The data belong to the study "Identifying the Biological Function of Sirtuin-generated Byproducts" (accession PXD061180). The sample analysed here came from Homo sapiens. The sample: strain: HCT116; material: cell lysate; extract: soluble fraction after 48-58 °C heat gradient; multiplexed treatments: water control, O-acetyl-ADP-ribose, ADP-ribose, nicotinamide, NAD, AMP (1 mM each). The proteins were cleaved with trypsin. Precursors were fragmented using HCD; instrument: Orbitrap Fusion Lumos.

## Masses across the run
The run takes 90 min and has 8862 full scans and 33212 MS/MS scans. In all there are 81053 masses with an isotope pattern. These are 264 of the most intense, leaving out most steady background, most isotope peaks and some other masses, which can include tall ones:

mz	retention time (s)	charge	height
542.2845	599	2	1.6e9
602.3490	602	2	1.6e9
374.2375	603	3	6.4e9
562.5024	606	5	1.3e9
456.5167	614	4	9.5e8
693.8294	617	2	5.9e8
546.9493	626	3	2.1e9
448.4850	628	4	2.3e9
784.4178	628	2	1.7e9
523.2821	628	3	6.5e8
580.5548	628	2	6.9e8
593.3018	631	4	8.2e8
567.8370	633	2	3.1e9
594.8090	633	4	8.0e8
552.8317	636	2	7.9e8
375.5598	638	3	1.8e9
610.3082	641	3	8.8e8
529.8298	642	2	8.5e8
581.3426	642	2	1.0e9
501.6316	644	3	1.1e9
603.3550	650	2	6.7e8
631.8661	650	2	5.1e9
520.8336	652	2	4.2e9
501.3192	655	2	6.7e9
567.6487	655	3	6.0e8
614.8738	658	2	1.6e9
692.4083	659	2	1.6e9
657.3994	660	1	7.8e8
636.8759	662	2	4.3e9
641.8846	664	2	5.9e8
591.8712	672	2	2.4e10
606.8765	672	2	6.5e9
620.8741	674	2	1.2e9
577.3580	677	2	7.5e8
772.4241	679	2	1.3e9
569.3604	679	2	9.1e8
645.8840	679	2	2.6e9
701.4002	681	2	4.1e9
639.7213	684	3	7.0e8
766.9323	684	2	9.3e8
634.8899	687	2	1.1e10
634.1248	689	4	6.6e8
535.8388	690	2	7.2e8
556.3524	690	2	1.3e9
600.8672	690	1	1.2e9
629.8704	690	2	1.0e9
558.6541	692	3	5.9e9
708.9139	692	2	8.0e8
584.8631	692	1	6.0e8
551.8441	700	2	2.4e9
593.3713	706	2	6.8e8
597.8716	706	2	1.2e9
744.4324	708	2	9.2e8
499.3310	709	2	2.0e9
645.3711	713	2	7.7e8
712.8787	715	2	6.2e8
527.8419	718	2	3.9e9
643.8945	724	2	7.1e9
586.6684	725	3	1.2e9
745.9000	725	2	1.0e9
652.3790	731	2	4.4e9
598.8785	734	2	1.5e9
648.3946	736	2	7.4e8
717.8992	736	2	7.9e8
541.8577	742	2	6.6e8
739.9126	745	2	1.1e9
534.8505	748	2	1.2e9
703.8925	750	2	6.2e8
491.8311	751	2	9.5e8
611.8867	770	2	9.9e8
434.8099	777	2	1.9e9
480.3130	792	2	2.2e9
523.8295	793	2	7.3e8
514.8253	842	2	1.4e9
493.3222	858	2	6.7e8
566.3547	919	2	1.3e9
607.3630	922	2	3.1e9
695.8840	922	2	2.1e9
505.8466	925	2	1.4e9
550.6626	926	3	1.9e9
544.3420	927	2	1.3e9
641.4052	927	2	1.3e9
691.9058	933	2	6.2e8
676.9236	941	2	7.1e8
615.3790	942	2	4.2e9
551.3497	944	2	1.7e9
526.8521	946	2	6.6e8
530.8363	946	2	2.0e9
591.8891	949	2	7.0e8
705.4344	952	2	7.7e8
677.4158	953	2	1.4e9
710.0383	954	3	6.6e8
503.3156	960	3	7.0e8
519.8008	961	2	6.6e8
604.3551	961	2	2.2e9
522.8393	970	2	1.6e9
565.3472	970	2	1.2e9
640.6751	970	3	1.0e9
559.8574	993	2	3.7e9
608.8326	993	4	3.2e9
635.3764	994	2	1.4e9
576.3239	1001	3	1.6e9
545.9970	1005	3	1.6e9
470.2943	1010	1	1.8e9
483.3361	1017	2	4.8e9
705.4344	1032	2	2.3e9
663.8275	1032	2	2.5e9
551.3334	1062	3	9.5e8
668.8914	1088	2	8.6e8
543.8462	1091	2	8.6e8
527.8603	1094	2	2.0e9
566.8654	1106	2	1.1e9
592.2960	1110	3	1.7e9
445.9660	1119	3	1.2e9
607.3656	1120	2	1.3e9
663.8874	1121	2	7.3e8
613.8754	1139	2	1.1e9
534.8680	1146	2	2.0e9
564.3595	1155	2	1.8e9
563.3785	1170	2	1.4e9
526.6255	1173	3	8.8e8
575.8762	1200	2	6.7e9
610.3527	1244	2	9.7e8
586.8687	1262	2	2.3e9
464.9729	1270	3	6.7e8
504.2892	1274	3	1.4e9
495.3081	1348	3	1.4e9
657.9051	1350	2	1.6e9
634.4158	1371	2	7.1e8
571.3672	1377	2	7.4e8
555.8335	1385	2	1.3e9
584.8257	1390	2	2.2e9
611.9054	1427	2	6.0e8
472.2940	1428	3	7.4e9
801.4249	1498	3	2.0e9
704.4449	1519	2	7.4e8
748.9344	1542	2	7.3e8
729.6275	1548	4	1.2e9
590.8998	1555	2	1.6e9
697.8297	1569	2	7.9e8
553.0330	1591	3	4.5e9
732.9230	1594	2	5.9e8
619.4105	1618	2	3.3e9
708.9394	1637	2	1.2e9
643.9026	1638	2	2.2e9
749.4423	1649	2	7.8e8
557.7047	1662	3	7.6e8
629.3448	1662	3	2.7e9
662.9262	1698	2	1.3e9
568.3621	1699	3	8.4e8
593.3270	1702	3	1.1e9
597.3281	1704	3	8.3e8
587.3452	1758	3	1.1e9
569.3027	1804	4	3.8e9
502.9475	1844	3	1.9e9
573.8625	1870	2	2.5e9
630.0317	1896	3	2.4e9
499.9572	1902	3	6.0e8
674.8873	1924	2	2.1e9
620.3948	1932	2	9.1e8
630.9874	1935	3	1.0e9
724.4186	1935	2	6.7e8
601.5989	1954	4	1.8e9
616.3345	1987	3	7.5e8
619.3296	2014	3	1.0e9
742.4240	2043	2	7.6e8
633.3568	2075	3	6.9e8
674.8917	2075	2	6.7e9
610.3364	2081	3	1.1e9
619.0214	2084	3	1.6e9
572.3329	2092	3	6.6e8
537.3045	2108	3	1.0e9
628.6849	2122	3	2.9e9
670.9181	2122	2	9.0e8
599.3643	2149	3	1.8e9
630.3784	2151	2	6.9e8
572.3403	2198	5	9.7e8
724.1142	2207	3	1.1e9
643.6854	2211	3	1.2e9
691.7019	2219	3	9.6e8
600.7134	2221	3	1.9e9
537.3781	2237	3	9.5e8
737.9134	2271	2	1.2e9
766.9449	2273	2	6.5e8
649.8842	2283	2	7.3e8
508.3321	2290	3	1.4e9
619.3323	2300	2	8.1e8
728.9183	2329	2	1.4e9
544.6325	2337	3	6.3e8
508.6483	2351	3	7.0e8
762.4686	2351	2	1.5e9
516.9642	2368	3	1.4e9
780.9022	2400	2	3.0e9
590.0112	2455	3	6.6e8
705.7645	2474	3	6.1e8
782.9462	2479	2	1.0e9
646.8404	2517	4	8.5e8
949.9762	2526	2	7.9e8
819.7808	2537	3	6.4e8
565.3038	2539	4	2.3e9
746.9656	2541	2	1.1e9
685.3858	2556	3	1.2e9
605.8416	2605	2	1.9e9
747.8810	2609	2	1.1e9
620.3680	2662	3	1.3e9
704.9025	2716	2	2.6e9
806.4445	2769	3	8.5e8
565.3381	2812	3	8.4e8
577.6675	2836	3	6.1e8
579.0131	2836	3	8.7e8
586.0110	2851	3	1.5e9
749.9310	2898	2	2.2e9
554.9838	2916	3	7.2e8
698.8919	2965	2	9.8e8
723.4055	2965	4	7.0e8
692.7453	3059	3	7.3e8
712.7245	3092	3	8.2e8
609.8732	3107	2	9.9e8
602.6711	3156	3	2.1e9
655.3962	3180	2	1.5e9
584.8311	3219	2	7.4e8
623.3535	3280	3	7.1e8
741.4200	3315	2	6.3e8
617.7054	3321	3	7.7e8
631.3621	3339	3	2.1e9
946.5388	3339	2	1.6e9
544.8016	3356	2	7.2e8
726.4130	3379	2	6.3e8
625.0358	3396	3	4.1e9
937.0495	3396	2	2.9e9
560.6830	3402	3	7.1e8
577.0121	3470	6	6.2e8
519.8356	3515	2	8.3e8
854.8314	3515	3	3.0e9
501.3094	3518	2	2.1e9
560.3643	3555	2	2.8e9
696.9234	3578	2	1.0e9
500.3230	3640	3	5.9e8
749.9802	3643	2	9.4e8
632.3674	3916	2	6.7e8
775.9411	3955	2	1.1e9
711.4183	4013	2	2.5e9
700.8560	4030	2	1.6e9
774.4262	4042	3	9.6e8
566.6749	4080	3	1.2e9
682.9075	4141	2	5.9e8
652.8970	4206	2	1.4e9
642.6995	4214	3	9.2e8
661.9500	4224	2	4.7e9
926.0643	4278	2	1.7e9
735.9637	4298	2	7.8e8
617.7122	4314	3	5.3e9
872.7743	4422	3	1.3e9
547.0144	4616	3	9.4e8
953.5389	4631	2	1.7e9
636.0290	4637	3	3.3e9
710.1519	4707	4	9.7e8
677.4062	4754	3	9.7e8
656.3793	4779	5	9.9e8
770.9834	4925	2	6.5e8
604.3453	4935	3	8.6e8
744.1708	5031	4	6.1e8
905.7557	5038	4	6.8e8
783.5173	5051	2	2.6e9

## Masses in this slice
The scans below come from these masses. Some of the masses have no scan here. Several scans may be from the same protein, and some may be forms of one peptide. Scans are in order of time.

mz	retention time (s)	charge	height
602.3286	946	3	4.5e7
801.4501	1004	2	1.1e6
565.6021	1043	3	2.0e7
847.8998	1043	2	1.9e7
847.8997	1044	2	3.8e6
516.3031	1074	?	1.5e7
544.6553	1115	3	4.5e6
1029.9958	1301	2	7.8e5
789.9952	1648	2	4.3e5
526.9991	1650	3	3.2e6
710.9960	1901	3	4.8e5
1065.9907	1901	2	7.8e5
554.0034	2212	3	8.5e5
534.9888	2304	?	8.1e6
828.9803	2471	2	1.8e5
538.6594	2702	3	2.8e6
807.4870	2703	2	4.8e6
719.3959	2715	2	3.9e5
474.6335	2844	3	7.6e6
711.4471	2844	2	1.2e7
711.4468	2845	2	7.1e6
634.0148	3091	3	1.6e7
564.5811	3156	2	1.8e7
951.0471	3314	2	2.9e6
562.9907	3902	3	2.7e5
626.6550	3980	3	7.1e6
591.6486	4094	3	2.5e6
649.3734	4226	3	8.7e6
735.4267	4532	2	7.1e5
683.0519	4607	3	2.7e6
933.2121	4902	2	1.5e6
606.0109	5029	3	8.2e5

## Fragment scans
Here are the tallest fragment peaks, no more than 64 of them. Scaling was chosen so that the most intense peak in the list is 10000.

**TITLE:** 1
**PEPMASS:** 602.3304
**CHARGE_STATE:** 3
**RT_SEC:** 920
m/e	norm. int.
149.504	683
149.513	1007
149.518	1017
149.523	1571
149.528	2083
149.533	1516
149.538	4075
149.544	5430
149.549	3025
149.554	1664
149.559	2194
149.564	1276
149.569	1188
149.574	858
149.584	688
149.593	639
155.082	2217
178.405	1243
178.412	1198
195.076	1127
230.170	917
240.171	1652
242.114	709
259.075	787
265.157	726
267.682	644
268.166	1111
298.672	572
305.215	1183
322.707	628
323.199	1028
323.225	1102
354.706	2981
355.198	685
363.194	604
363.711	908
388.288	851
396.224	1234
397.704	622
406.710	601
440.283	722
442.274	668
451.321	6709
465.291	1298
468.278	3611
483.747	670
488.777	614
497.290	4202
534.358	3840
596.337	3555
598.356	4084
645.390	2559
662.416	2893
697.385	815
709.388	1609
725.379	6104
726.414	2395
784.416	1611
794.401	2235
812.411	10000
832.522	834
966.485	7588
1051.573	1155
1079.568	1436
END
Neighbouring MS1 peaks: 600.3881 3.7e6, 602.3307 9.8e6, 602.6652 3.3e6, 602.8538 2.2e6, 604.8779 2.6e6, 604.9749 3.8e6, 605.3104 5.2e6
Possible sequences:
#1 [+304.2071]-YQESPGIQM[+15.9949]K[+304.2071] (confident, 99%)
Protein: Probable ATP-dependent RNA helicase DDX20 (DDX20, Q9UHI6)
Identified fragments: 155.082 internal PG | 242.114 internal SPG | 268.166 internal PGI | 305.215 cleaved tag | 355.198 y3-17^2+ | 363.711 y3^2+ | 396.224 internal PGIQ | 440.283 a1 | 451.321 y1 | 465.291 y6-64^2+ | 468.278 b1 | 488.777 y6-17^2+ | 497.290 y6^2+ | 534.358 y2-64 | 596.337 b2 | 598.356 y2 | 662.416 y3-64 | 697.385 a3 | 709.388 y3-17 | 725.379 b3 | 726.414 y3 | 784.416 a4 | 794.401 b4-18 | 812.411 b4 | 832.522 y5-64 | 966.485 b6 | 1051.573 a7 | 1079.568 b7

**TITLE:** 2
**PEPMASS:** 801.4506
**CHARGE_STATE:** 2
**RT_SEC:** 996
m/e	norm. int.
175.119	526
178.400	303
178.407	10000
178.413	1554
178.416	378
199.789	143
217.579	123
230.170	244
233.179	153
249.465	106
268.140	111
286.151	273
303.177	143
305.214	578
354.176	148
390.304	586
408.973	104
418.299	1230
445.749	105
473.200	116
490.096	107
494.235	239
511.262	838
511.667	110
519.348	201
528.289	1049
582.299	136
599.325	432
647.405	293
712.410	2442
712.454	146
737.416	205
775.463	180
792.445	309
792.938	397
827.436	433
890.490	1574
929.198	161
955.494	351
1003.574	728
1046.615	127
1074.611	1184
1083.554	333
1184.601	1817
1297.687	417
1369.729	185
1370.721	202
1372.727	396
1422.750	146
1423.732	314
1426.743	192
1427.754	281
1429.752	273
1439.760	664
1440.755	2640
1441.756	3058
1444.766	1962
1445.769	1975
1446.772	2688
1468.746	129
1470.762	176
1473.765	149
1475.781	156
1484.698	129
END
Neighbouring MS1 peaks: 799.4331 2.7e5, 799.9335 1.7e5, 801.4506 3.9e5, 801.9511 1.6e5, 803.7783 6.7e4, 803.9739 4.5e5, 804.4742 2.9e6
Possible sequences:
#1 [+304.2071]-ITQQDLAPQQR (confident, 99%)
Protein: Tumor necrosis factor receptor superfamily member 10B (TNFRSF10B, O14763)
Identified fragments: 175.119 y1 | 286.151 y2-17 | 303.177 y2 | 305.214 cleaved tag | 354.176 internal PQQ | 390.304 a1 | 418.299 b1 | 473.200 internal TQQD | 511.262 y4-17 | 519.348 b2 | 528.289 y4 | 582.299 y5-17 | 599.325 y5 | 647.405 b3 | 712.410 y6 | 775.463 b4 | 792.445 precursor-18^2+ | 792.938 precursor-17^2+ | 827.436 y7 | 890.490 b5 | 955.494 y8 | 1003.574 b6 | 1046.615 a7 | 1074.611 b7 | 1083.554 y9 | 1184.601 y10

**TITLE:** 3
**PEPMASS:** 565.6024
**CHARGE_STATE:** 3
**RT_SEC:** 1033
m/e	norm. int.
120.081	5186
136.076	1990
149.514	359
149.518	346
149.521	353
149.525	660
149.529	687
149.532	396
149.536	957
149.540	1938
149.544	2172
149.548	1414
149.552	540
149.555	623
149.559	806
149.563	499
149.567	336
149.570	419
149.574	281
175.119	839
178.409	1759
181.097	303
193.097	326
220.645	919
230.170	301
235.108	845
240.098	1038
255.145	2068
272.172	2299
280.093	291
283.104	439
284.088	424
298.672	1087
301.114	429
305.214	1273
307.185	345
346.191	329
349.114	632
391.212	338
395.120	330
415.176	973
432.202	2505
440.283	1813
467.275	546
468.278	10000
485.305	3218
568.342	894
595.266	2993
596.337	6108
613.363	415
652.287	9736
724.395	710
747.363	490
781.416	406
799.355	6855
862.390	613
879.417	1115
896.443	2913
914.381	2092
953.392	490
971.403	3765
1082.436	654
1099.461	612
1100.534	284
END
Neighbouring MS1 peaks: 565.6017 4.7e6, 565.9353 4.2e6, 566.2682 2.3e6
Possible sequences:
#1 [+304.2071]-YQQGDFGYC[+57.0215]PR (confident, 99%)
Protein: Casein kinase II subunit beta (CSNK2B, P67870)
Identified fragments: 120.081 imm. F | 136.076 imm. Y | 175.119 y1 | 255.145 y2-17 | 272.172 y2 | 301.114 internal QGD | 305.214 cleaved tag | 415.176 y3-17 | 432.202 y3 | 440.283 a1 | 468.278 b1 | 568.342 a2 | 595.266 y4 | 596.337 b2 | 652.287 y5 | 724.395 b3 | 781.416 b4 | 799.355 y6 | 879.417 b5-17 | 896.443 b5 | 914.381 y7 | 953.392 y8-18 | 971.403 y8 | 1082.436 y9-17 | 1099.461 y9 | 1100.534 b7

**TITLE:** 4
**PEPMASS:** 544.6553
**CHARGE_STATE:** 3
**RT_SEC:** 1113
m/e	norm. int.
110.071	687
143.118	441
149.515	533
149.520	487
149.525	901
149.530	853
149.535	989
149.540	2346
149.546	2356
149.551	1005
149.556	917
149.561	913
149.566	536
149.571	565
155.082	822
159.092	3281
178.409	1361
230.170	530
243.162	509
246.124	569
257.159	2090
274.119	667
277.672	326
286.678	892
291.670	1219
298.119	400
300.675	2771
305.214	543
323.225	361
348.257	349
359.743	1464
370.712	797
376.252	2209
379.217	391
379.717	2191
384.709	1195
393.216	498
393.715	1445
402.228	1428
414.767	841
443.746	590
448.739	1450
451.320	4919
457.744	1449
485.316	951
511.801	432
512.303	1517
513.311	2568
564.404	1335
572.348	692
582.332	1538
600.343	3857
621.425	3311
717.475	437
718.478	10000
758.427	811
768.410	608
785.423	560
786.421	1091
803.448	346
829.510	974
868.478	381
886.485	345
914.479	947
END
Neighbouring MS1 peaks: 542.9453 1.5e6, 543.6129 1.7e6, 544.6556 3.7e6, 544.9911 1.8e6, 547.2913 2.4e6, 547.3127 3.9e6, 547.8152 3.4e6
Possible sequences:
#1 [+304.2071]-AHSWQPGIK[+304.2071] (confident, 99%)
Protein: EH domain-binding protein 1 (EHBP1, Q8NDI1)
Identified fragments: 110.071 imm. H | 155.082 internal PG | 159.092 imm. W | 246.124 internal SW-28 | 257.159 b2^2+ | 274.119 internal SW | 291.670 b3-18^2+ | 300.675 b3^2+ | 305.214 cleaved tag | 348.257 a1 | 359.743 y4^2+ | 376.252 b1 | 384.709 b4-18^2+ | 393.715 b4^2+ | 448.739 b5-18^2+ | 451.320 y1 | 457.744 b5^2+ | 485.316 a2 | 513.311 b2 | 564.404 y2 | 572.348 a3 | 582.332 b3-18 | 600.343 b3 | 621.425 y3 | 718.478 y4 | 758.427 a4 | 768.410 b4-18 | 786.421 b4 | 829.510 y5-17 | 886.485 a5 | 914.479 b5

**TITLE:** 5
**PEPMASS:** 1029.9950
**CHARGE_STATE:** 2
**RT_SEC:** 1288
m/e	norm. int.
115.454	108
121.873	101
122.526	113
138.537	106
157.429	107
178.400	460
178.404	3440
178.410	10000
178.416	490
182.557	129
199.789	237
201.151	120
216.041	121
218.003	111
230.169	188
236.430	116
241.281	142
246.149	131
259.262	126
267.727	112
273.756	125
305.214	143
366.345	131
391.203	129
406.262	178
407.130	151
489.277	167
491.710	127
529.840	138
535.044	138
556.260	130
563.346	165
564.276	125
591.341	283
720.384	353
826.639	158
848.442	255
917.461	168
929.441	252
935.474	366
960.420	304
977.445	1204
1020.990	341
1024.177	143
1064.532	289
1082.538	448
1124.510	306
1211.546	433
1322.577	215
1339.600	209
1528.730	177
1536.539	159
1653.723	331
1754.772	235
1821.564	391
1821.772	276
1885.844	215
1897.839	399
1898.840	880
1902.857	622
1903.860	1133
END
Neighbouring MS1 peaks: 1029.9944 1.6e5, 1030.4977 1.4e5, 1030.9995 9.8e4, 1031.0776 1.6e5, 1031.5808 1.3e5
Possible sequences:
#1 [+304.2071]-TGQEQSFPSLGSC[+57.0215]NSR (fairly confident, 90%)
Protein: tRNA (32-2'-O)-methyltransferase regulator THADA (THADA, Q6YHU6)
Identified fragments: 305.214 cleaved tag | 406.262 b1 | 563.346 a3 | 591.341 b3 | 720.384 b4 | 848.442 b5 | 917.461 b6-18 | 935.474 b6 | 960.420 y9-17 | 977.445 y9 | 1020.990 precursor-18^2+ | 1064.532 b7-18 | 1082.538 b7 | 1124.510 y10 | 1211.546 y11 | 1322.577 y12-17 | 1339.600 y12 | 1653.723 y15

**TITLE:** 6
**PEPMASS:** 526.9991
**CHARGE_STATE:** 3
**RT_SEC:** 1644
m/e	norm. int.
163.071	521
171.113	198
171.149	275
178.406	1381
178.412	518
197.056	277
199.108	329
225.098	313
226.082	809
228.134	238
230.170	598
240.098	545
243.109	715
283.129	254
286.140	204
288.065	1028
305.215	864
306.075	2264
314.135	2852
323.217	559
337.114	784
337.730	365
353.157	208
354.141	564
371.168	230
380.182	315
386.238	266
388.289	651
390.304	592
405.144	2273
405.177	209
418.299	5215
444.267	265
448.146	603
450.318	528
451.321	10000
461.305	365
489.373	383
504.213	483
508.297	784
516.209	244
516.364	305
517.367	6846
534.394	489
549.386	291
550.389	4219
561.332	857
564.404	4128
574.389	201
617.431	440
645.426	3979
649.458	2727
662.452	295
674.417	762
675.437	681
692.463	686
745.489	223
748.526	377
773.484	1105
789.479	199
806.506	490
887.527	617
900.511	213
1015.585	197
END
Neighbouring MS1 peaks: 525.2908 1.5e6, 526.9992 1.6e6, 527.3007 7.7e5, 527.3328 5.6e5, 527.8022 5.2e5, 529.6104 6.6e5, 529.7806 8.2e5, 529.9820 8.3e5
Possible sequences:
#1 [+304.2071]-LVQQNQLK[+304.2071] (confident, 99%)
Protein: Molybdenum cofactor biosynthesis protein 1 (MOCS1, Q9NZB8)
Identified fragments: 228.134 internal VQ | 243.109 internal QN | 305.215 cleaved tag | 371.168 internal QQN | 390.304 a1 | 418.299 b1 | 451.321 y1 | 489.373 a2 | 517.367 b2 | 564.404 y2 | 617.431 a3 | 645.426 b3 | 675.437 y3-17 | 692.463 y3 | 745.489 a4 | 773.484 b4 | 789.479 y4-17 | 806.506 y4 | 887.527 b5 | 1015.585 b6

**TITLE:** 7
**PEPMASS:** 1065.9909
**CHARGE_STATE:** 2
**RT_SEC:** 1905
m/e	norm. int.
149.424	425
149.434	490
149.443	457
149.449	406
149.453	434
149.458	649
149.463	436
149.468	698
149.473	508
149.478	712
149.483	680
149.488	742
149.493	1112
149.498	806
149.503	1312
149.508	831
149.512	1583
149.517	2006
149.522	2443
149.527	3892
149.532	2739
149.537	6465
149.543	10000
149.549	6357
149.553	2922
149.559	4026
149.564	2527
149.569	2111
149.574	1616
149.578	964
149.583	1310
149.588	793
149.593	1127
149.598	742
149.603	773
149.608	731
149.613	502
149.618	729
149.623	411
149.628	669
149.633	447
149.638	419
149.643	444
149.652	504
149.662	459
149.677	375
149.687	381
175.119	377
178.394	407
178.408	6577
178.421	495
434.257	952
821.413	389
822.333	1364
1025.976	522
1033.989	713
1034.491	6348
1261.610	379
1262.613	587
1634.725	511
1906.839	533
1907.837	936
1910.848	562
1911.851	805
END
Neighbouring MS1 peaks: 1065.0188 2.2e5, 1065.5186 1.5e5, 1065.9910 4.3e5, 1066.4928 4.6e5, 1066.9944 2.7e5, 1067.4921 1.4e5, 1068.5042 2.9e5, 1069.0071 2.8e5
Possible sequences:
#1 [+304.2071]-ELC[+57.0215]NM[+15.9949]ILDC[+57.0215]C[+57.0215]AQQR (fairly confident, 90%)
Protein: Pre-mRNA-splicing factor CWC22 homolog (CWC22, Q9HCG8)
Identified fragments: 175.119 y1 | 434.257 b1 | 821.413 b4 | 822.333 y6 | 1033.989 precursor-64^2+

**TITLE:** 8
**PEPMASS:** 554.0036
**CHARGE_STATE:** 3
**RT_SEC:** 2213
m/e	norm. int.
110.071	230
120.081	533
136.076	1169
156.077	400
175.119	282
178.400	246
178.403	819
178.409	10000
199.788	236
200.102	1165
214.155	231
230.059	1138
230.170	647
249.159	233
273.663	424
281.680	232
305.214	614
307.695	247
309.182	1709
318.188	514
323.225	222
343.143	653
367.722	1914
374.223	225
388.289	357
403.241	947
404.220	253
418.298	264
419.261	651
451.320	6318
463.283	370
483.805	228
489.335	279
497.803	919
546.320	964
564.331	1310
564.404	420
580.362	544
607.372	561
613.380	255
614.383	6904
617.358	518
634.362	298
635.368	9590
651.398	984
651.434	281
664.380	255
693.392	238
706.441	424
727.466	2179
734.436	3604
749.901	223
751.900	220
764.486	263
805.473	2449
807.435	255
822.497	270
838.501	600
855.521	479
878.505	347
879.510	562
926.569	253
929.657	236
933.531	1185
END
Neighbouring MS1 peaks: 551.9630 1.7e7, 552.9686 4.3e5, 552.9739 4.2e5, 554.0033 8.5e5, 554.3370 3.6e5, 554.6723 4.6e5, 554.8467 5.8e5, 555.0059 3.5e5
Possible sequences:
#1 [+304.2071]-SATAVAQLYK[+304.2071] (confident, 99%)
Protein: HUWE1-associated protein modifying stress responses 1 (HAPSTR1, Q14CZ0) (or a close relative)
Identified fragments: 136.076 imm. Y | 200.102 internal AQ | 305.214 cleaved tag | 307.695 y2^2+ | 451.320 y1 | 463.283 b2 | 546.320 b3-18 | 564.331 b3 | 607.372 a4 | 614.383 y2 | 617.358 b4-18 | 635.368 b4 | 706.441 a5 | 727.466 y3 | 734.436 b5 | 805.473 b6 | 838.501 y4-17 | 855.521 y4 | 926.569 y5 | 933.531 b7

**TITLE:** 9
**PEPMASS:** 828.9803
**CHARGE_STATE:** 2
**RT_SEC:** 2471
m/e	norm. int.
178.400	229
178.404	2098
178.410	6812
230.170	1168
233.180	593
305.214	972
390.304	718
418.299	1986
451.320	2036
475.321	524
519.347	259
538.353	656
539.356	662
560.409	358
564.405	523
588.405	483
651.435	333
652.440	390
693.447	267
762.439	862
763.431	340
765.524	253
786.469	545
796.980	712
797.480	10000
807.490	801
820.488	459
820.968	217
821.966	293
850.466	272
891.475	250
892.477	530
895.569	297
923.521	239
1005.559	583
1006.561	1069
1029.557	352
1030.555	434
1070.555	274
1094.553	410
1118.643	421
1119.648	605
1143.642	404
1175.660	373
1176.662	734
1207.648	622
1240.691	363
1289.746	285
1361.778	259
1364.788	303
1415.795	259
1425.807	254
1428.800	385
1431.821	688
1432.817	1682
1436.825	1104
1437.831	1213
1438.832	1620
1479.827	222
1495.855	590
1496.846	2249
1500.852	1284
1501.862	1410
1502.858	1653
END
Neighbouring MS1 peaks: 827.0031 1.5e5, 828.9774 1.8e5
Possible sequences:
#1 [+304.2071]-LGLM[+15.9949]DNEIK[+304.2071] (fairly confident, 90%)
Protein: Tumor necrosis factor receptor superfamily member 10B (TNFRSF10B, O14763)
Identified fragments: 305.214 cleaved tag | 390.304 a1 | 418.299 b1 | 451.320 y1 | 475.321 b2 | 560.409 a3 | 564.405 y2 | 588.405 b3 | 693.447 y3 | 786.469 b5-64 | 796.980 precursor-64^2+ | 807.490 y4 | 850.466 b5 | 1005.559 y6-64 | 1029.557 b7-64 | 1030.555 b7-64 isotope | 1118.643 y7-64 | 1175.660 y8-64

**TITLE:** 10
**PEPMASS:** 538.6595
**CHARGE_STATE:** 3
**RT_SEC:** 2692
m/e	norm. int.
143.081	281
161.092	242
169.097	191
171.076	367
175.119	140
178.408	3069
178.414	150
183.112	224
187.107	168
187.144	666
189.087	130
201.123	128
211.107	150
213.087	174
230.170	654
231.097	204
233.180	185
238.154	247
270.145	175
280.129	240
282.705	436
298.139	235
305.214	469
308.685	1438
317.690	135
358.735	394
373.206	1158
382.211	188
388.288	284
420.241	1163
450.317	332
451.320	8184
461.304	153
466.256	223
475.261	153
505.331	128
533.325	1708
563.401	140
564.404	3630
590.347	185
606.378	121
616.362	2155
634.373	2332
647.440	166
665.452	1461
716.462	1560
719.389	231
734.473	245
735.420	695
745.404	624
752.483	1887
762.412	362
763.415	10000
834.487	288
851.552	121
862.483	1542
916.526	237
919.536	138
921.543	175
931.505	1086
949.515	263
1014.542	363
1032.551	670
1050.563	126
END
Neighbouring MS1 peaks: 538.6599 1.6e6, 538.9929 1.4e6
Possible sequences:
#1 [+304.2071]-DLTEVSTLK[+304.2071] (confident, 99%)
Protein: DCC-interacting protein 13-beta (APPL2, Q8NEU8)
Identified fragments: 161.092 internal ST-28 | 169.097 internal VS-18 | 171.076 internal ST-18 | 187.107 internal VS | 189.087 internal ST | 213.087 internal TE-18 | 231.097 internal TE | 282.705 y2^2+ | 305.214 cleaved tag | 420.241 b1 | 451.320 y1 | 505.331 a2 | 533.325 b2 | 564.404 y2 | 606.378 a3 | 616.362 b3-18 | 634.373 b3 | 647.440 y3-18 | 665.452 y3 | 734.473 y4-18 | 735.420 a4 | 745.404 b4-18 | 752.483 y4 | 763.415 b4 | 834.487 a5 | 851.552 y5 | 862.483 b5 | 931.505 b6-18 | 949.515 b6 | 1032.551 b7-18 | 1050.563 b7

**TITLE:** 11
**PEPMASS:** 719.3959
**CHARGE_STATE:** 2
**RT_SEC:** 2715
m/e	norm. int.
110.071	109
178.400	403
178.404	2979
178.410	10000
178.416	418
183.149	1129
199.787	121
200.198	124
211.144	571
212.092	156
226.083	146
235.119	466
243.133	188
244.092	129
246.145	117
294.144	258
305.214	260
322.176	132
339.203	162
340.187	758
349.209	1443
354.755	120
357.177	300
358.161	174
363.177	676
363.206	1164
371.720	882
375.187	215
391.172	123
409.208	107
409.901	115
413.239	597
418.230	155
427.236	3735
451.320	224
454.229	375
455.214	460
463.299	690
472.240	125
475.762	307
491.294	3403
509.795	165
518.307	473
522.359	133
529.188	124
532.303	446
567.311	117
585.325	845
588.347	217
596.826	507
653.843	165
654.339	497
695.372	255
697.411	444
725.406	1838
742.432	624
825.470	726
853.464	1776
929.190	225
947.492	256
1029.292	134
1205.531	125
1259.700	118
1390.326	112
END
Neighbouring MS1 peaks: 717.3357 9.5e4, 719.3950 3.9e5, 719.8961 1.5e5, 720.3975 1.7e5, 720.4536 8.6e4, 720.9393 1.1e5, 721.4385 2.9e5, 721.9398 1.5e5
Possible sequences:
#1 [+304.2071]-WPHQPIENL (confident, 99%)
Protein: ATP synthase peripheral stalk subunit d, mitochondrial (ATP5PD, O75947)
Identified fragments: 110.071 imm. H | 246.145 y2 | 305.214 cleaved tag | 322.176 internal PIE-18 | 339.203 internal QPI | 340.187 internal PIE | 357.177 y3-18 | 358.161 y3-17 | 363.177 internal PHQ | 375.187 y3 | 418.230 b4-18^2+ | 427.236 b4^2+ | 454.229 internal PIEN | 463.299 a1 | 475.762 b5^2+ | 491.294 b1 | 532.303 b6^2+ | 567.311 y5-18 | 585.325 y5 | 588.347 b2 | 596.826 b7^2+ | 653.843 b8^2+ | 695.372 y6-18 | 697.411 a3 | 725.406 b3 | 825.470 a4 | 853.464 b4 | 947.492 y8

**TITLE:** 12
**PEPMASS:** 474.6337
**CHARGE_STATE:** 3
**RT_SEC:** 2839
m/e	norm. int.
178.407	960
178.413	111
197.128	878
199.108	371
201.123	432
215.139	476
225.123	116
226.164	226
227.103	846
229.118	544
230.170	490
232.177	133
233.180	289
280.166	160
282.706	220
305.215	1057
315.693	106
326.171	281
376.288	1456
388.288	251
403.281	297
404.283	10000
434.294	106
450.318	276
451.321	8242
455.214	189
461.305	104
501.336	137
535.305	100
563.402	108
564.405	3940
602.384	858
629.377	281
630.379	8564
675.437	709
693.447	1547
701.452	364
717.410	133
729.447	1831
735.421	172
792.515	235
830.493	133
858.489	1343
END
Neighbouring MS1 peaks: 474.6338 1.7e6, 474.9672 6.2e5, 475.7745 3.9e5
Possible sequences:
#1 [+304.2071]-VPEVELK[+304.2071] (confident, 99%)
Protein: Adenosylhomocysteinase 3 (AHCYL2, Q96HN2)
Identified fragments: 199.108 internal PE-28 | 201.123 internal EV-28 | 226.164 y1^2+ | 227.103 internal PE | 229.118 internal EV | 282.706 y2^2+ | 305.215 cleaved tag | 326.171 internal PEV | 376.288 a1 | 404.283 b1 | 434.294 y1-17 | 451.321 y1 | 455.214 internal PEVE | 501.336 b2 | 564.405 y2 | 602.384 a3 | 630.379 b3 | 675.437 y3-18 | 693.447 y3 | 701.452 a4 | 729.447 b4 | 792.515 y4 | 830.493 a5 | 858.489 b5

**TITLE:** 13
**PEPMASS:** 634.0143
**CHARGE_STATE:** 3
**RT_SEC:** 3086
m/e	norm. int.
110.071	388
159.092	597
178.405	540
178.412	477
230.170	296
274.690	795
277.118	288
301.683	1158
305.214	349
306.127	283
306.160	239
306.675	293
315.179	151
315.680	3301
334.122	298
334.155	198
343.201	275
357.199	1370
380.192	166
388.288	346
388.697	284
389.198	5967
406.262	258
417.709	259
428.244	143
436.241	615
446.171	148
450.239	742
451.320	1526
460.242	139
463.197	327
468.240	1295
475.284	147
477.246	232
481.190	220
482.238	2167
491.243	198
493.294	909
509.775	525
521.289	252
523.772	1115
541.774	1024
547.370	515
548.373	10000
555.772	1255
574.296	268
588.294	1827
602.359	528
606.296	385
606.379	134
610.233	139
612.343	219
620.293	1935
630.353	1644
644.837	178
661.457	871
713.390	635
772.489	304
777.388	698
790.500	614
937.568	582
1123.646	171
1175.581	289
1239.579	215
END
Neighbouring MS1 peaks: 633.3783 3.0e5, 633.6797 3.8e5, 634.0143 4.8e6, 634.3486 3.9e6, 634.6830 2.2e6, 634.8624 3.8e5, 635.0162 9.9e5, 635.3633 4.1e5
Possible sequences:
#1 [+304.2071]-TSHM[+15.9949]WFEIPK[+304.2071] (confident, 99%)
Protein: Sedoheptulokinase (SHPK, Q9UHJ6)
Identified fragments: 110.071 imm. H | 159.092 imm. W | 274.690 y2^2+ | 277.118 internal FE | 305.214 cleaved tag | 306.127 internal M[+15.9949]W-28 | 306.160 internal WF-28 | 306.675 b3-18^2+ | 315.680 b3^2+ | 334.122 internal M[+15.9949]W | 334.155 internal WF | 380.192 b4-18^2+ | 389.198 b4^2+ | 406.262 b1 | 451.320 y1 | 463.197 internal WFE | 475.284 b2-18 | 481.190 internal M[+15.9949]WF | 482.238 b5^2+ | 493.294 b2 | 548.373 y2 | 555.772 b6^2+ | 602.359 a3 | 610.233 internal M[+15.9949]WFE | 612.343 b3-18 | 620.293 b7^2+ | 630.353 b3 | 661.457 y3 | 713.390 b4-64 | 772.489 y4-18 | 777.388 b4 | 790.500 y4 | 937.568 y5 | 1123.646 y6 | 1175.581 b7-64 | 1239.579 b7

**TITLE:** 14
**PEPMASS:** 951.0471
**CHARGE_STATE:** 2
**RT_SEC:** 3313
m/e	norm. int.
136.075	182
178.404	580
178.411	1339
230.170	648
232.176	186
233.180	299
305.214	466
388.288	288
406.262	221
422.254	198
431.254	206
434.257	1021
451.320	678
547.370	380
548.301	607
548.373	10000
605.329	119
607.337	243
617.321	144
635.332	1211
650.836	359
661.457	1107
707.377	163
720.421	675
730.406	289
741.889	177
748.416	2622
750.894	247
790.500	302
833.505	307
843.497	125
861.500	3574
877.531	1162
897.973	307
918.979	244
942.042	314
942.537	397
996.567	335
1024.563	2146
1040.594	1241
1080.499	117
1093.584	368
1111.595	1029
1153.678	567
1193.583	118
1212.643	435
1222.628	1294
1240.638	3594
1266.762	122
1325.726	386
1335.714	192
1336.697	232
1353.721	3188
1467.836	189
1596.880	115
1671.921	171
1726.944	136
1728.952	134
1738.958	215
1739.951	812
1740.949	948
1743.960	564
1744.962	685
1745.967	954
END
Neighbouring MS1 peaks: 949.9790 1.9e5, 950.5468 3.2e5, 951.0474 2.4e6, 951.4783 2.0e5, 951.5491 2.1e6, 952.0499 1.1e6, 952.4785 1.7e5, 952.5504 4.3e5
Possible sequences:
#1 [+304.2071]-ENSLLYSEIPK[+304.2071] (confident, 99%)
Protein: Dipeptidyl peptidase 9 (DPP9, Q86TI2)
Identified fragments: 136.075 imm. Y | 305.214 cleaved tag | 406.262 a1 | 434.257 b1 | 451.320 y1 | 548.301 b2 | 548.373 y2 | 607.337 a3 | 617.321 b3-18 | 635.332 b3 | 661.457 y3 | 720.421 a4 | 730.406 b4-18 | 748.416 b4 | 790.500 y4 | 833.505 a5 | 843.497 b5-18 | 861.500 b5 | 877.531 y5 | 942.042 precursor-18^2+ | 942.537 precursor-17^2+ | 996.567 a6 | 1024.563 b6 | 1040.594 y6 | 1093.584 b7-18 | 1111.595 b7 | 1153.678 y7 | 1212.643 a8 | 1222.628 b8-18 | 1240.638 b8 | 1266.762 y8 | 1325.726 a9 | 1335.714 b9-18 | 1336.697 b9-17 | 1353.721 b9 | 1467.836 y10

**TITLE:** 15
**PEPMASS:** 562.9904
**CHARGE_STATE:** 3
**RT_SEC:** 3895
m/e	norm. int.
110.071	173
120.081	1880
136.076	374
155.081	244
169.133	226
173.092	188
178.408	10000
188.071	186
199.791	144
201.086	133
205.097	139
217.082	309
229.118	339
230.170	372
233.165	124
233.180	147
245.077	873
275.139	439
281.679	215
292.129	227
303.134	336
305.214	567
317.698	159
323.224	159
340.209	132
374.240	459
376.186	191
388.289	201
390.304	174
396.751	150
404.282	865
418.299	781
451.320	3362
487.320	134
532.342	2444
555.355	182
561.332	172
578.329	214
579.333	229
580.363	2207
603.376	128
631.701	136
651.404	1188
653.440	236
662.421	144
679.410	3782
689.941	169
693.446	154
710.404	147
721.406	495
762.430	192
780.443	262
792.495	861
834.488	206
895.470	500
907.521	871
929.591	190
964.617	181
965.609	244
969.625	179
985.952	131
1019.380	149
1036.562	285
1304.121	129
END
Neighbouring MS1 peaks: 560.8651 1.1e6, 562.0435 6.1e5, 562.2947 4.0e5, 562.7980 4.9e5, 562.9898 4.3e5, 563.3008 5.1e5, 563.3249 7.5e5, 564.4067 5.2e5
Possible sequences:
#1 [+304.2071]-LNFLDEAEK[+304.2071] (confident, 99%)
Protein: EH domain-binding protein 1 (EHBP1, Q8NDI1)
Identified fragments: 120.081 imm. F | 173.092 internal EA-28 | 201.086 internal EA | 217.082 internal DE-28 | 229.118 internal LD | 245.077 internal DE | 281.679 y2-18^2+ | 305.214 cleaved tag | 376.186 internal FLD | 390.304 a1 | 418.299 b1 | 451.320 y1 | 532.342 b2 | 580.363 y2 | 651.404 y3 | 679.410 b3 | 762.430 y4-18 | 780.443 y4 | 792.495 b4 | 895.470 y5 | 907.521 b5 | 1036.562 b6

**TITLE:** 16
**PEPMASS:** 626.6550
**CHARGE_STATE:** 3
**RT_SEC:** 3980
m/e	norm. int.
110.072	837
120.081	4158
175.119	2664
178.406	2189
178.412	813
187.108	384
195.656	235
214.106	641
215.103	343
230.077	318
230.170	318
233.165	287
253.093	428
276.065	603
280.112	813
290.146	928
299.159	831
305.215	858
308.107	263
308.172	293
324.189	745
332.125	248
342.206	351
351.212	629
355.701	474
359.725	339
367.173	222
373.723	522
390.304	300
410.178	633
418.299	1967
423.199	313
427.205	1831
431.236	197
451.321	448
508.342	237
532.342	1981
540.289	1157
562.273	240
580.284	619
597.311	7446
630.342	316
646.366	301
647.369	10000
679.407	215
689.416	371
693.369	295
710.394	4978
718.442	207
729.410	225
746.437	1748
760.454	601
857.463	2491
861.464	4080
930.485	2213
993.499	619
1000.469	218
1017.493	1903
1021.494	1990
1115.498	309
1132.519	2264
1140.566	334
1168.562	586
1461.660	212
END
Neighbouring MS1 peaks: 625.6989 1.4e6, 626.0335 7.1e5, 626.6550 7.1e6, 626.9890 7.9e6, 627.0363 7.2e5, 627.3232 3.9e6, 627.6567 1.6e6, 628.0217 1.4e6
Possible sequences:
#1 [+304.2071]-LNDVDC[+57.0215]FLGLHDR (confident, 99%)
Protein: Importin-7 (IPO7, O95373)
Identified fragments: 110.072 imm. H | 120.081 imm. F | 175.119 y1 | 187.108 internal DV-28 | 214.106 y3^2+ | 215.103 internal DV | 230.077 internal ND | 253.093 internal HD | 276.065 internal DC[+57.0215] | 280.112 internal C[+57.0215]F-28 | 290.146 y2 | 299.159 y5^2+ | 305.215 cleaved tag | 308.107 internal C[+57.0215]F | 308.172 internal GLH | 355.701 y6^2+ | 390.304 a1 | 410.178 y3-17 | 418.299 b1 | 423.199 internal GLHD | 427.205 y3 | 532.342 b2 | 540.289 y4 | 580.284 y5-17 | 597.311 y5 | 630.342 b3-17 | 647.369 b3 | 693.369 y6-17 | 710.394 y6 | 718.442 a4 | 729.410 b4-17 | 746.437 b4 | 857.463 y7 | 861.464 b5 | 993.499 a6 | 1000.469 y8-17 | 1017.493 y8 | 1021.494 b6 | 1115.498 y9-17 | 1132.519 y9 | 1140.566 a7 | 1168.562 b7

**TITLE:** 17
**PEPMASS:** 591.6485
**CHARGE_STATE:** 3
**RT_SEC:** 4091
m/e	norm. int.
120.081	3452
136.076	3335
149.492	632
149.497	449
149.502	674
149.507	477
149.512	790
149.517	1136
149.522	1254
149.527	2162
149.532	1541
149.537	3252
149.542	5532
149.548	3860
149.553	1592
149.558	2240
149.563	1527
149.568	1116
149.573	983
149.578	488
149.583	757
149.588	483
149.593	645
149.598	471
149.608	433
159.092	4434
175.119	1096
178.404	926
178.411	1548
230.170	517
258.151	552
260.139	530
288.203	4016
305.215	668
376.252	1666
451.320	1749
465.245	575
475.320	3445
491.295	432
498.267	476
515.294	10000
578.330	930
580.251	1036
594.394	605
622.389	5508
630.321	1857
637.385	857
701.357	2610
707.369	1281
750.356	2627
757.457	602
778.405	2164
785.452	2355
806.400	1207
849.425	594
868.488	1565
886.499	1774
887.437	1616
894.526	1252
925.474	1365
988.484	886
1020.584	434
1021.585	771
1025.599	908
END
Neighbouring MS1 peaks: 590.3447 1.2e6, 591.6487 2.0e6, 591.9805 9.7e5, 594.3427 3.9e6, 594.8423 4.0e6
Possible sequences:
#1 [+304.2071]-AVFYTWADPVGSR (confident, 99%)
Protein: Intermembrane lipid transfer protein VPS13A (VPS13A, Q96RL7)
Identified fragments: 120.081 imm. F | 136.076 imm. Y | 159.092 imm. W | 175.119 y1 | 258.151 y5^2+ | 305.215 cleaved tag | 376.252 b1 | 475.320 b2 | 498.267 y5-17 | 515.294 y5 | 594.394 a3 | 622.389 b3 | 630.321 y6 | 701.357 y7 | 757.457 a4 | 785.452 b4 | 868.488 b5-18 | 886.499 b5 | 887.437 y8 | 988.484 y9

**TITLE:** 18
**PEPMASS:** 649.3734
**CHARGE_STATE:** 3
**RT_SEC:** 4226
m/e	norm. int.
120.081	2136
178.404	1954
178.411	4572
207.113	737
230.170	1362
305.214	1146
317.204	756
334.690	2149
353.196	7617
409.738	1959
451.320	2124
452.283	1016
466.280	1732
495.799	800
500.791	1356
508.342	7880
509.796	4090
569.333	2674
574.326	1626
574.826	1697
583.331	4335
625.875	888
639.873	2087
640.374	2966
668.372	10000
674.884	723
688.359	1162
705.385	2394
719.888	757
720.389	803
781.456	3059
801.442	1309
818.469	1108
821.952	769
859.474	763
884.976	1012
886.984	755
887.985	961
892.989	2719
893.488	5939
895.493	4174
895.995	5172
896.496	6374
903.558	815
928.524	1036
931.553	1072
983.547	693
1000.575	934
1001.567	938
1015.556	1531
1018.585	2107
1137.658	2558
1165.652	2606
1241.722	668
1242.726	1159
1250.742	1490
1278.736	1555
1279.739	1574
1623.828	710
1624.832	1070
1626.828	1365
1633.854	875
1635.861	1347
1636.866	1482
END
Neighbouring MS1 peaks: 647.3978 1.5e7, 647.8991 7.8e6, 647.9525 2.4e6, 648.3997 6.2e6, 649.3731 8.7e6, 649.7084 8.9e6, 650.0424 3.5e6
Possible sequences:
#1 [+304.2071]-REDLISFLC[+57.0215]GK[+304.2071] (confident, 99%)
Protein: HUWE1-associated protein modifying stress responses 1 (HAPSTR1, Q14CZ0) (or a close relative)
Identified fragments: 120.081 imm. F | 305.214 cleaved tag | 334.690 y3^2+ | 353.196 b3^2+ | 409.738 b4^2+ | 451.320 y1 | 466.280 b5^2+ | 500.791 b6-18^2+ | 508.342 y2 | 509.796 b6^2+ | 574.326 b7-18^2+ | 574.826 b7-18^2+ isotope | 583.331 b7^2+ | 639.873 b8^2+ | 640.374 b8^2+ isotope | 668.372 y3 | 688.359 b3-17 | 705.385 b3 | 719.888 b9^2+ | 720.389 b9^2+ isotope | 781.456 y4 | 801.442 b4-17 | 818.469 b4 | 903.558 a5 | 928.524 y5 | 931.553 b5 | 1000.575 b6-18 | 1001.567 b6-17 | 1015.556 y6 | 1018.585 b6 | 1137.658 a7 | 1165.652 b7 | 1241.722 y8 | 1250.742 a8 | 1278.736 b8 | 1279.739 b8 isotope

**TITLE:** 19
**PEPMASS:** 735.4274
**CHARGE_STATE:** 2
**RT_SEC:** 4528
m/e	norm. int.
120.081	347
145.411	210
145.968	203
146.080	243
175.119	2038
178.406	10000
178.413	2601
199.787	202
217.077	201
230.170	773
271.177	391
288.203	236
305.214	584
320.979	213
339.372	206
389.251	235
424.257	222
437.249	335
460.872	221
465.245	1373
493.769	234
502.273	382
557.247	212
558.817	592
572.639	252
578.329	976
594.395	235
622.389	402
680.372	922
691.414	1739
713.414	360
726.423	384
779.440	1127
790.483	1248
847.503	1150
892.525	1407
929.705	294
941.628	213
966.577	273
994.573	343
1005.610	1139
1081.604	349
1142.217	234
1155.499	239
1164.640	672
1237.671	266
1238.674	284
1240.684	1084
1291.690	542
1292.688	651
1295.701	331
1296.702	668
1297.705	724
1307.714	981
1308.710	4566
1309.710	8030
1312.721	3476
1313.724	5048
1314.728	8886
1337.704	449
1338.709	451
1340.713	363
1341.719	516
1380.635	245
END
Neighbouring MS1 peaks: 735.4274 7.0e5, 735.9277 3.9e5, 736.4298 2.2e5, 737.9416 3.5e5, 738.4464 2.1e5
Possible sequences:
#1 [+304.2071]-C[+57.0215]LLVGFSTLR (confident, 99%)
Protein: Cap-specific mRNA (nucleoside-2'-O-)-methyltransferase 2 (CMTR2, Q8IYT2)
Identified fragments: 120.081 imm. F | 175.119 y1 | 271.177 y2-17 | 288.203 y2 | 305.214 cleaved tag | 389.251 y3 | 437.249 a1 | 465.245 b1 | 578.329 b2 | 680.372 y6 | 691.414 b3 | 726.423 precursor-18^2+ | 779.440 y7 | 790.483 b4 | 847.503 b5 | 892.525 y8 | 966.577 a6 | 994.573 b6 | 1005.610 y9 | 1081.604 b7 | 1164.640 b8-18

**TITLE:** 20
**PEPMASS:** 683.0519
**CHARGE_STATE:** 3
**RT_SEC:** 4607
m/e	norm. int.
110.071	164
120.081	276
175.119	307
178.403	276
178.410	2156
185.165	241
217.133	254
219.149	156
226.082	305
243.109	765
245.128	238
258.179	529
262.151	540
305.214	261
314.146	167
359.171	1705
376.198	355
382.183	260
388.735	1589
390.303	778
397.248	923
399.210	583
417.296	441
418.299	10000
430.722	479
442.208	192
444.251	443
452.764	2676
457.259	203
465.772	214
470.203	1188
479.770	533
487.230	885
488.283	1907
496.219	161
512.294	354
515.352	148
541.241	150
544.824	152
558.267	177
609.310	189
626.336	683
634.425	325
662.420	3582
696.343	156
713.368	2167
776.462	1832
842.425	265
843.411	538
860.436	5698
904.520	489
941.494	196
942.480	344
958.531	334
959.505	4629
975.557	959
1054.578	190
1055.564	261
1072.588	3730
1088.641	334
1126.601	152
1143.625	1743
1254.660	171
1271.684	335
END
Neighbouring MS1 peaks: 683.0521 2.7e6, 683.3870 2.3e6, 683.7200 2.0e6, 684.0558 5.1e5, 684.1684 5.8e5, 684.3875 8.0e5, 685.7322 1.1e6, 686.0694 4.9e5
Possible sequences:
#1 [+304.2071]-IPFNQALVFSNLHSR (confident, 99%)
Protein: Probable ATP-dependent RNA helicase DDX20 (DDX20, Q9UHI6)
Identified fragments: 110.071 imm. H | 120.081 imm. F | 175.119 y1 | 217.133 internal PF-28 | 243.109 internal NQ | 245.128 internal PF | 262.151 y2 | 305.214 cleaved tag | 314.146 internal NQA | 359.171 internal PFN | 382.183 y3-17 | 390.303 a1 | 399.210 y3 | 418.299 b1 | 430.722 y7^2+ | 487.230 internal PFNQ | 512.294 y4 | 515.352 b2 | 558.267 internal PFNQA | 609.310 y5-17 | 626.336 y5 | 634.425 a3 | 662.420 b3 | 696.343 y6-17 | 713.368 y6 | 776.462 b4 | 842.425 y7-18 | 843.411 y7-17 | 860.436 y7 | 904.520 b5 | 941.494 y8-18 | 942.480 y8-17 | 958.531 b6-17 | 959.505 y8 | 975.557 b6 | 1054.578 y9-18 | 1055.564 y9-17 | 1072.588 y9 | 1088.641 b7 | 1126.601 y10-17 | 1143.625 y10 | 1254.660 y11-17 | 1271.684 y11

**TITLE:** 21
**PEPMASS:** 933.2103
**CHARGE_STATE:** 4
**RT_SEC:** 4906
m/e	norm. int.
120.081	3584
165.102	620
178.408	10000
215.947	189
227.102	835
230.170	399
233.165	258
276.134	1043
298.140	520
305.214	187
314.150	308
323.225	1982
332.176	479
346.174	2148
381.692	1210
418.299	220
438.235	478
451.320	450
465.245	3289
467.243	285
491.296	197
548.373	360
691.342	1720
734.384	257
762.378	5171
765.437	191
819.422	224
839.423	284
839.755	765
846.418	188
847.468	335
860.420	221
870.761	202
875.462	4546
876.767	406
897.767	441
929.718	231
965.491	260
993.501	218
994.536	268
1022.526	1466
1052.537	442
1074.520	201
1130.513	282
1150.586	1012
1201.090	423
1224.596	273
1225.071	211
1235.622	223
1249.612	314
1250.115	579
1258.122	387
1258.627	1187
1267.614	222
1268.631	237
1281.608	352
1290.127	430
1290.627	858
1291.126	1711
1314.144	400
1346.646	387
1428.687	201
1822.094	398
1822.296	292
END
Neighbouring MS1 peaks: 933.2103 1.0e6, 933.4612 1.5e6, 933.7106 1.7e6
Possible sequences: none found

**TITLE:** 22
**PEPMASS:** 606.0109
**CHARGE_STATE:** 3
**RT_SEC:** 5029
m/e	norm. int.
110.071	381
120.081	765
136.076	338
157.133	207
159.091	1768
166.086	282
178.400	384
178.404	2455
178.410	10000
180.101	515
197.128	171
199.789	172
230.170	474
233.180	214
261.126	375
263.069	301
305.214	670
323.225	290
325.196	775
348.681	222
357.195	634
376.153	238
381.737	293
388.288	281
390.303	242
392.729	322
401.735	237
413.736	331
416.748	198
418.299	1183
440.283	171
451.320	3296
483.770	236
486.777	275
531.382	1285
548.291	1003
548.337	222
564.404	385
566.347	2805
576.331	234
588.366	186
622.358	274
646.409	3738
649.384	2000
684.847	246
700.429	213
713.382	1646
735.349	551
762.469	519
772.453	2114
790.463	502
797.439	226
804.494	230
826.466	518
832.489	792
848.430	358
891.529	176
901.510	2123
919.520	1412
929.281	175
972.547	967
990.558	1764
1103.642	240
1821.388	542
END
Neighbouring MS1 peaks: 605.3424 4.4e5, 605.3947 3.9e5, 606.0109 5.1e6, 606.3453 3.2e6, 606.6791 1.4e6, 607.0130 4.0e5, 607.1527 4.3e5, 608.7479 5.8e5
Possible sequences:
#1 [+304.2071]-LIDWSALM[+15.9949]DK[+304.2071] (confident, 99%)
Protein: Serine/threonine-protein kinase N2 (PKN2, Q16513)
Identified fragments: 159.091 imm. W | 261.126 internal LM[+15.9949] | 263.069 internal M[+15.9949]D | 305.214 cleaved tag | 325.196 y3-64^2+ | 348.681 y3-17^2+ | 357.195 y3^2+ | 376.153 internal LM[+15.9949]D | 381.737 y4-64^2+ | 390.303 a1 | 413.736 y4^2+ | 418.299 b1 | 451.320 y1 | 483.770 y6-18^2+ | 531.382 b2 | 548.337 y2-18 | 566.347 y2 | 646.409 b3 | 649.384 y3-64 | 713.382 y3 | 762.469 y4-64 | 804.494 a4 | 826.466 y4 | 832.489 b4 | 891.529 a5 | 901.510 b5-18 | 919.520 b5 | 972.547 b6-18 | 990.558 b6 | 1103.642 b7

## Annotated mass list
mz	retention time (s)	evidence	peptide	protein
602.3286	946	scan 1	[+304.2071]-YQESPGIQM[+15.9949]K[+304.2071]	DDX20
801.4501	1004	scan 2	[+304.2071]-ITQQDLAPQQR	TNFRSF10B
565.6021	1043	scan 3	[+304.2071]-YQQGDFGYC[+57.0215]PR	CSNK2B
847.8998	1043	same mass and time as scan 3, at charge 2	[+304.2071]-YQQGDFGYC[+57.0215]PR	CSNK2B
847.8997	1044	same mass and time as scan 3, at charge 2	[+304.2071]-YQQGDFGYC[+57.0215]PR	CSNK2B
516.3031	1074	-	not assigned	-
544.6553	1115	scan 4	[+304.2071]-AHSWQPGIK[+304.2071]	EHBP1
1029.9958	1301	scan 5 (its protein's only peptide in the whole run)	[+304.2071]-TGQEQSFPSLGSC[+57.0215]NSR	THADA (rests on one peptide)
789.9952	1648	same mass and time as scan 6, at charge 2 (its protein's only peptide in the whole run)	[+304.2071]-LVQQNQLK[+304.2071]	MOCS1 (rests on one peptide)
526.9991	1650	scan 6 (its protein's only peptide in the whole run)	[+304.2071]-LVQQNQLK[+304.2071]	MOCS1 (rests on one peptide)
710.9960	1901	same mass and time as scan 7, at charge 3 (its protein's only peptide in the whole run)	[+304.2071]-ELC[+57.0215]NM[+15.9949]ILDC[+57.0215]C[+57.0215]AQQR	CWC22 (rests on one peptide)
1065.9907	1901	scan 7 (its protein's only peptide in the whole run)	[+304.2071]-ELC[+57.0215]NM[+15.9949]ILDC[+57.0215]C[+57.0215]AQQR	CWC22 (rests on one peptide)
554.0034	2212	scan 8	[+304.2071]-SATAVAQLYK[+304.2071]	HAPSTR1 (or a close relative)
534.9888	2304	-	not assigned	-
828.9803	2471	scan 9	[+304.2071]-LGLM[+15.9949]DNEIK[+304.2071]	TNFRSF10B
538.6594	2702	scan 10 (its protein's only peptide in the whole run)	[+304.2071]-DLTEVSTLK[+304.2071]	APPL2 (rests on one peptide)
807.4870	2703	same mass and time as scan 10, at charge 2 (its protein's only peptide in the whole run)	[+304.2071]-DLTEVSTLK[+304.2071]	APPL2 (rests on one peptide)
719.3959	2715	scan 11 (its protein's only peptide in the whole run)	[+304.2071]-WPHQPIENL	ATP5PD (rests on one peptide)
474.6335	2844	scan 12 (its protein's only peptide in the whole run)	[+304.2071]-VPEVELK[+304.2071]	AHCYL2 (rests on one peptide)
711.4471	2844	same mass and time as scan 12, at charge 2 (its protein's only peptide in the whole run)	[+304.2071]-VPEVELK[+304.2071]	AHCYL2 (rests on one peptide)
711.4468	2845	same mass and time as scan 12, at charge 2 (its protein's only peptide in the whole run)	[+304.2071]-VPEVELK[+304.2071]	AHCYL2 (rests on one peptide)
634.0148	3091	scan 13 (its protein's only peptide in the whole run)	[+304.2071]-TSHM[+15.9949]WFEIPK[+304.2071]	SHPK (rests on one peptide)
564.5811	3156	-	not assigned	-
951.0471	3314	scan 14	[+304.2071]-ENSLLYSEIPK[+304.2071]	DPP9
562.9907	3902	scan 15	[+304.2071]-LNFLDEAEK[+304.2071]	EHBP1
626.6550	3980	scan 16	[+304.2071]-LNDVDC[+57.0215]FLGLHDR	IPO7
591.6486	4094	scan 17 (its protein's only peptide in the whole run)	[+304.2071]-AVFYTWADPVGSR	VPS13A (rests on one peptide)
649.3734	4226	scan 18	[+304.2071]-REDLISFLC[+57.0215]GK[+304.2071]	HAPSTR1 (or a close relative)
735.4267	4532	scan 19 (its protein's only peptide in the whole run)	[+304.2071]-C[+57.0215]LLVGFSTLR	CMTR2 (rests on one peptide)
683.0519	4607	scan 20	[+304.2071]-IPFNQALVFSNLHSR	DDX20
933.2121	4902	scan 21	not assigned	-
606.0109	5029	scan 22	[+304.2071]-LIDWSALM[+15.9949]DK[+304.2071]	PKN2

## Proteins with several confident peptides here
- Scans 1 and 20: 2 peptides of Probable ATP-dependent RNA helicase DDX20 (DDX20, Q9UHI6). These scans cover residues 307-321 and 711-720 of its 824 residues.
- Scans 2 and 9: 2 peptides of Tumor necrosis factor receptor superfamily member 10B (TNFRSF10B, O14763). These scans cover residues 56-66 and 361-369 of its 440 residues.
- Scans 4 and 15: 2 peptides of EH domain-binding protein 1 (EHBP1, Q8NDI1). These scans cover residues 55-63 and 252-260 of its 1231 residues.
- Scans 8 and 18: 2 peptides of HUWE1-associated protein modifying stress responses 1 (HAPSTR1, Q14CZ0). These scans cover residues 66-75 and 140-150 of its 275 residues. Each could also come from a close relative.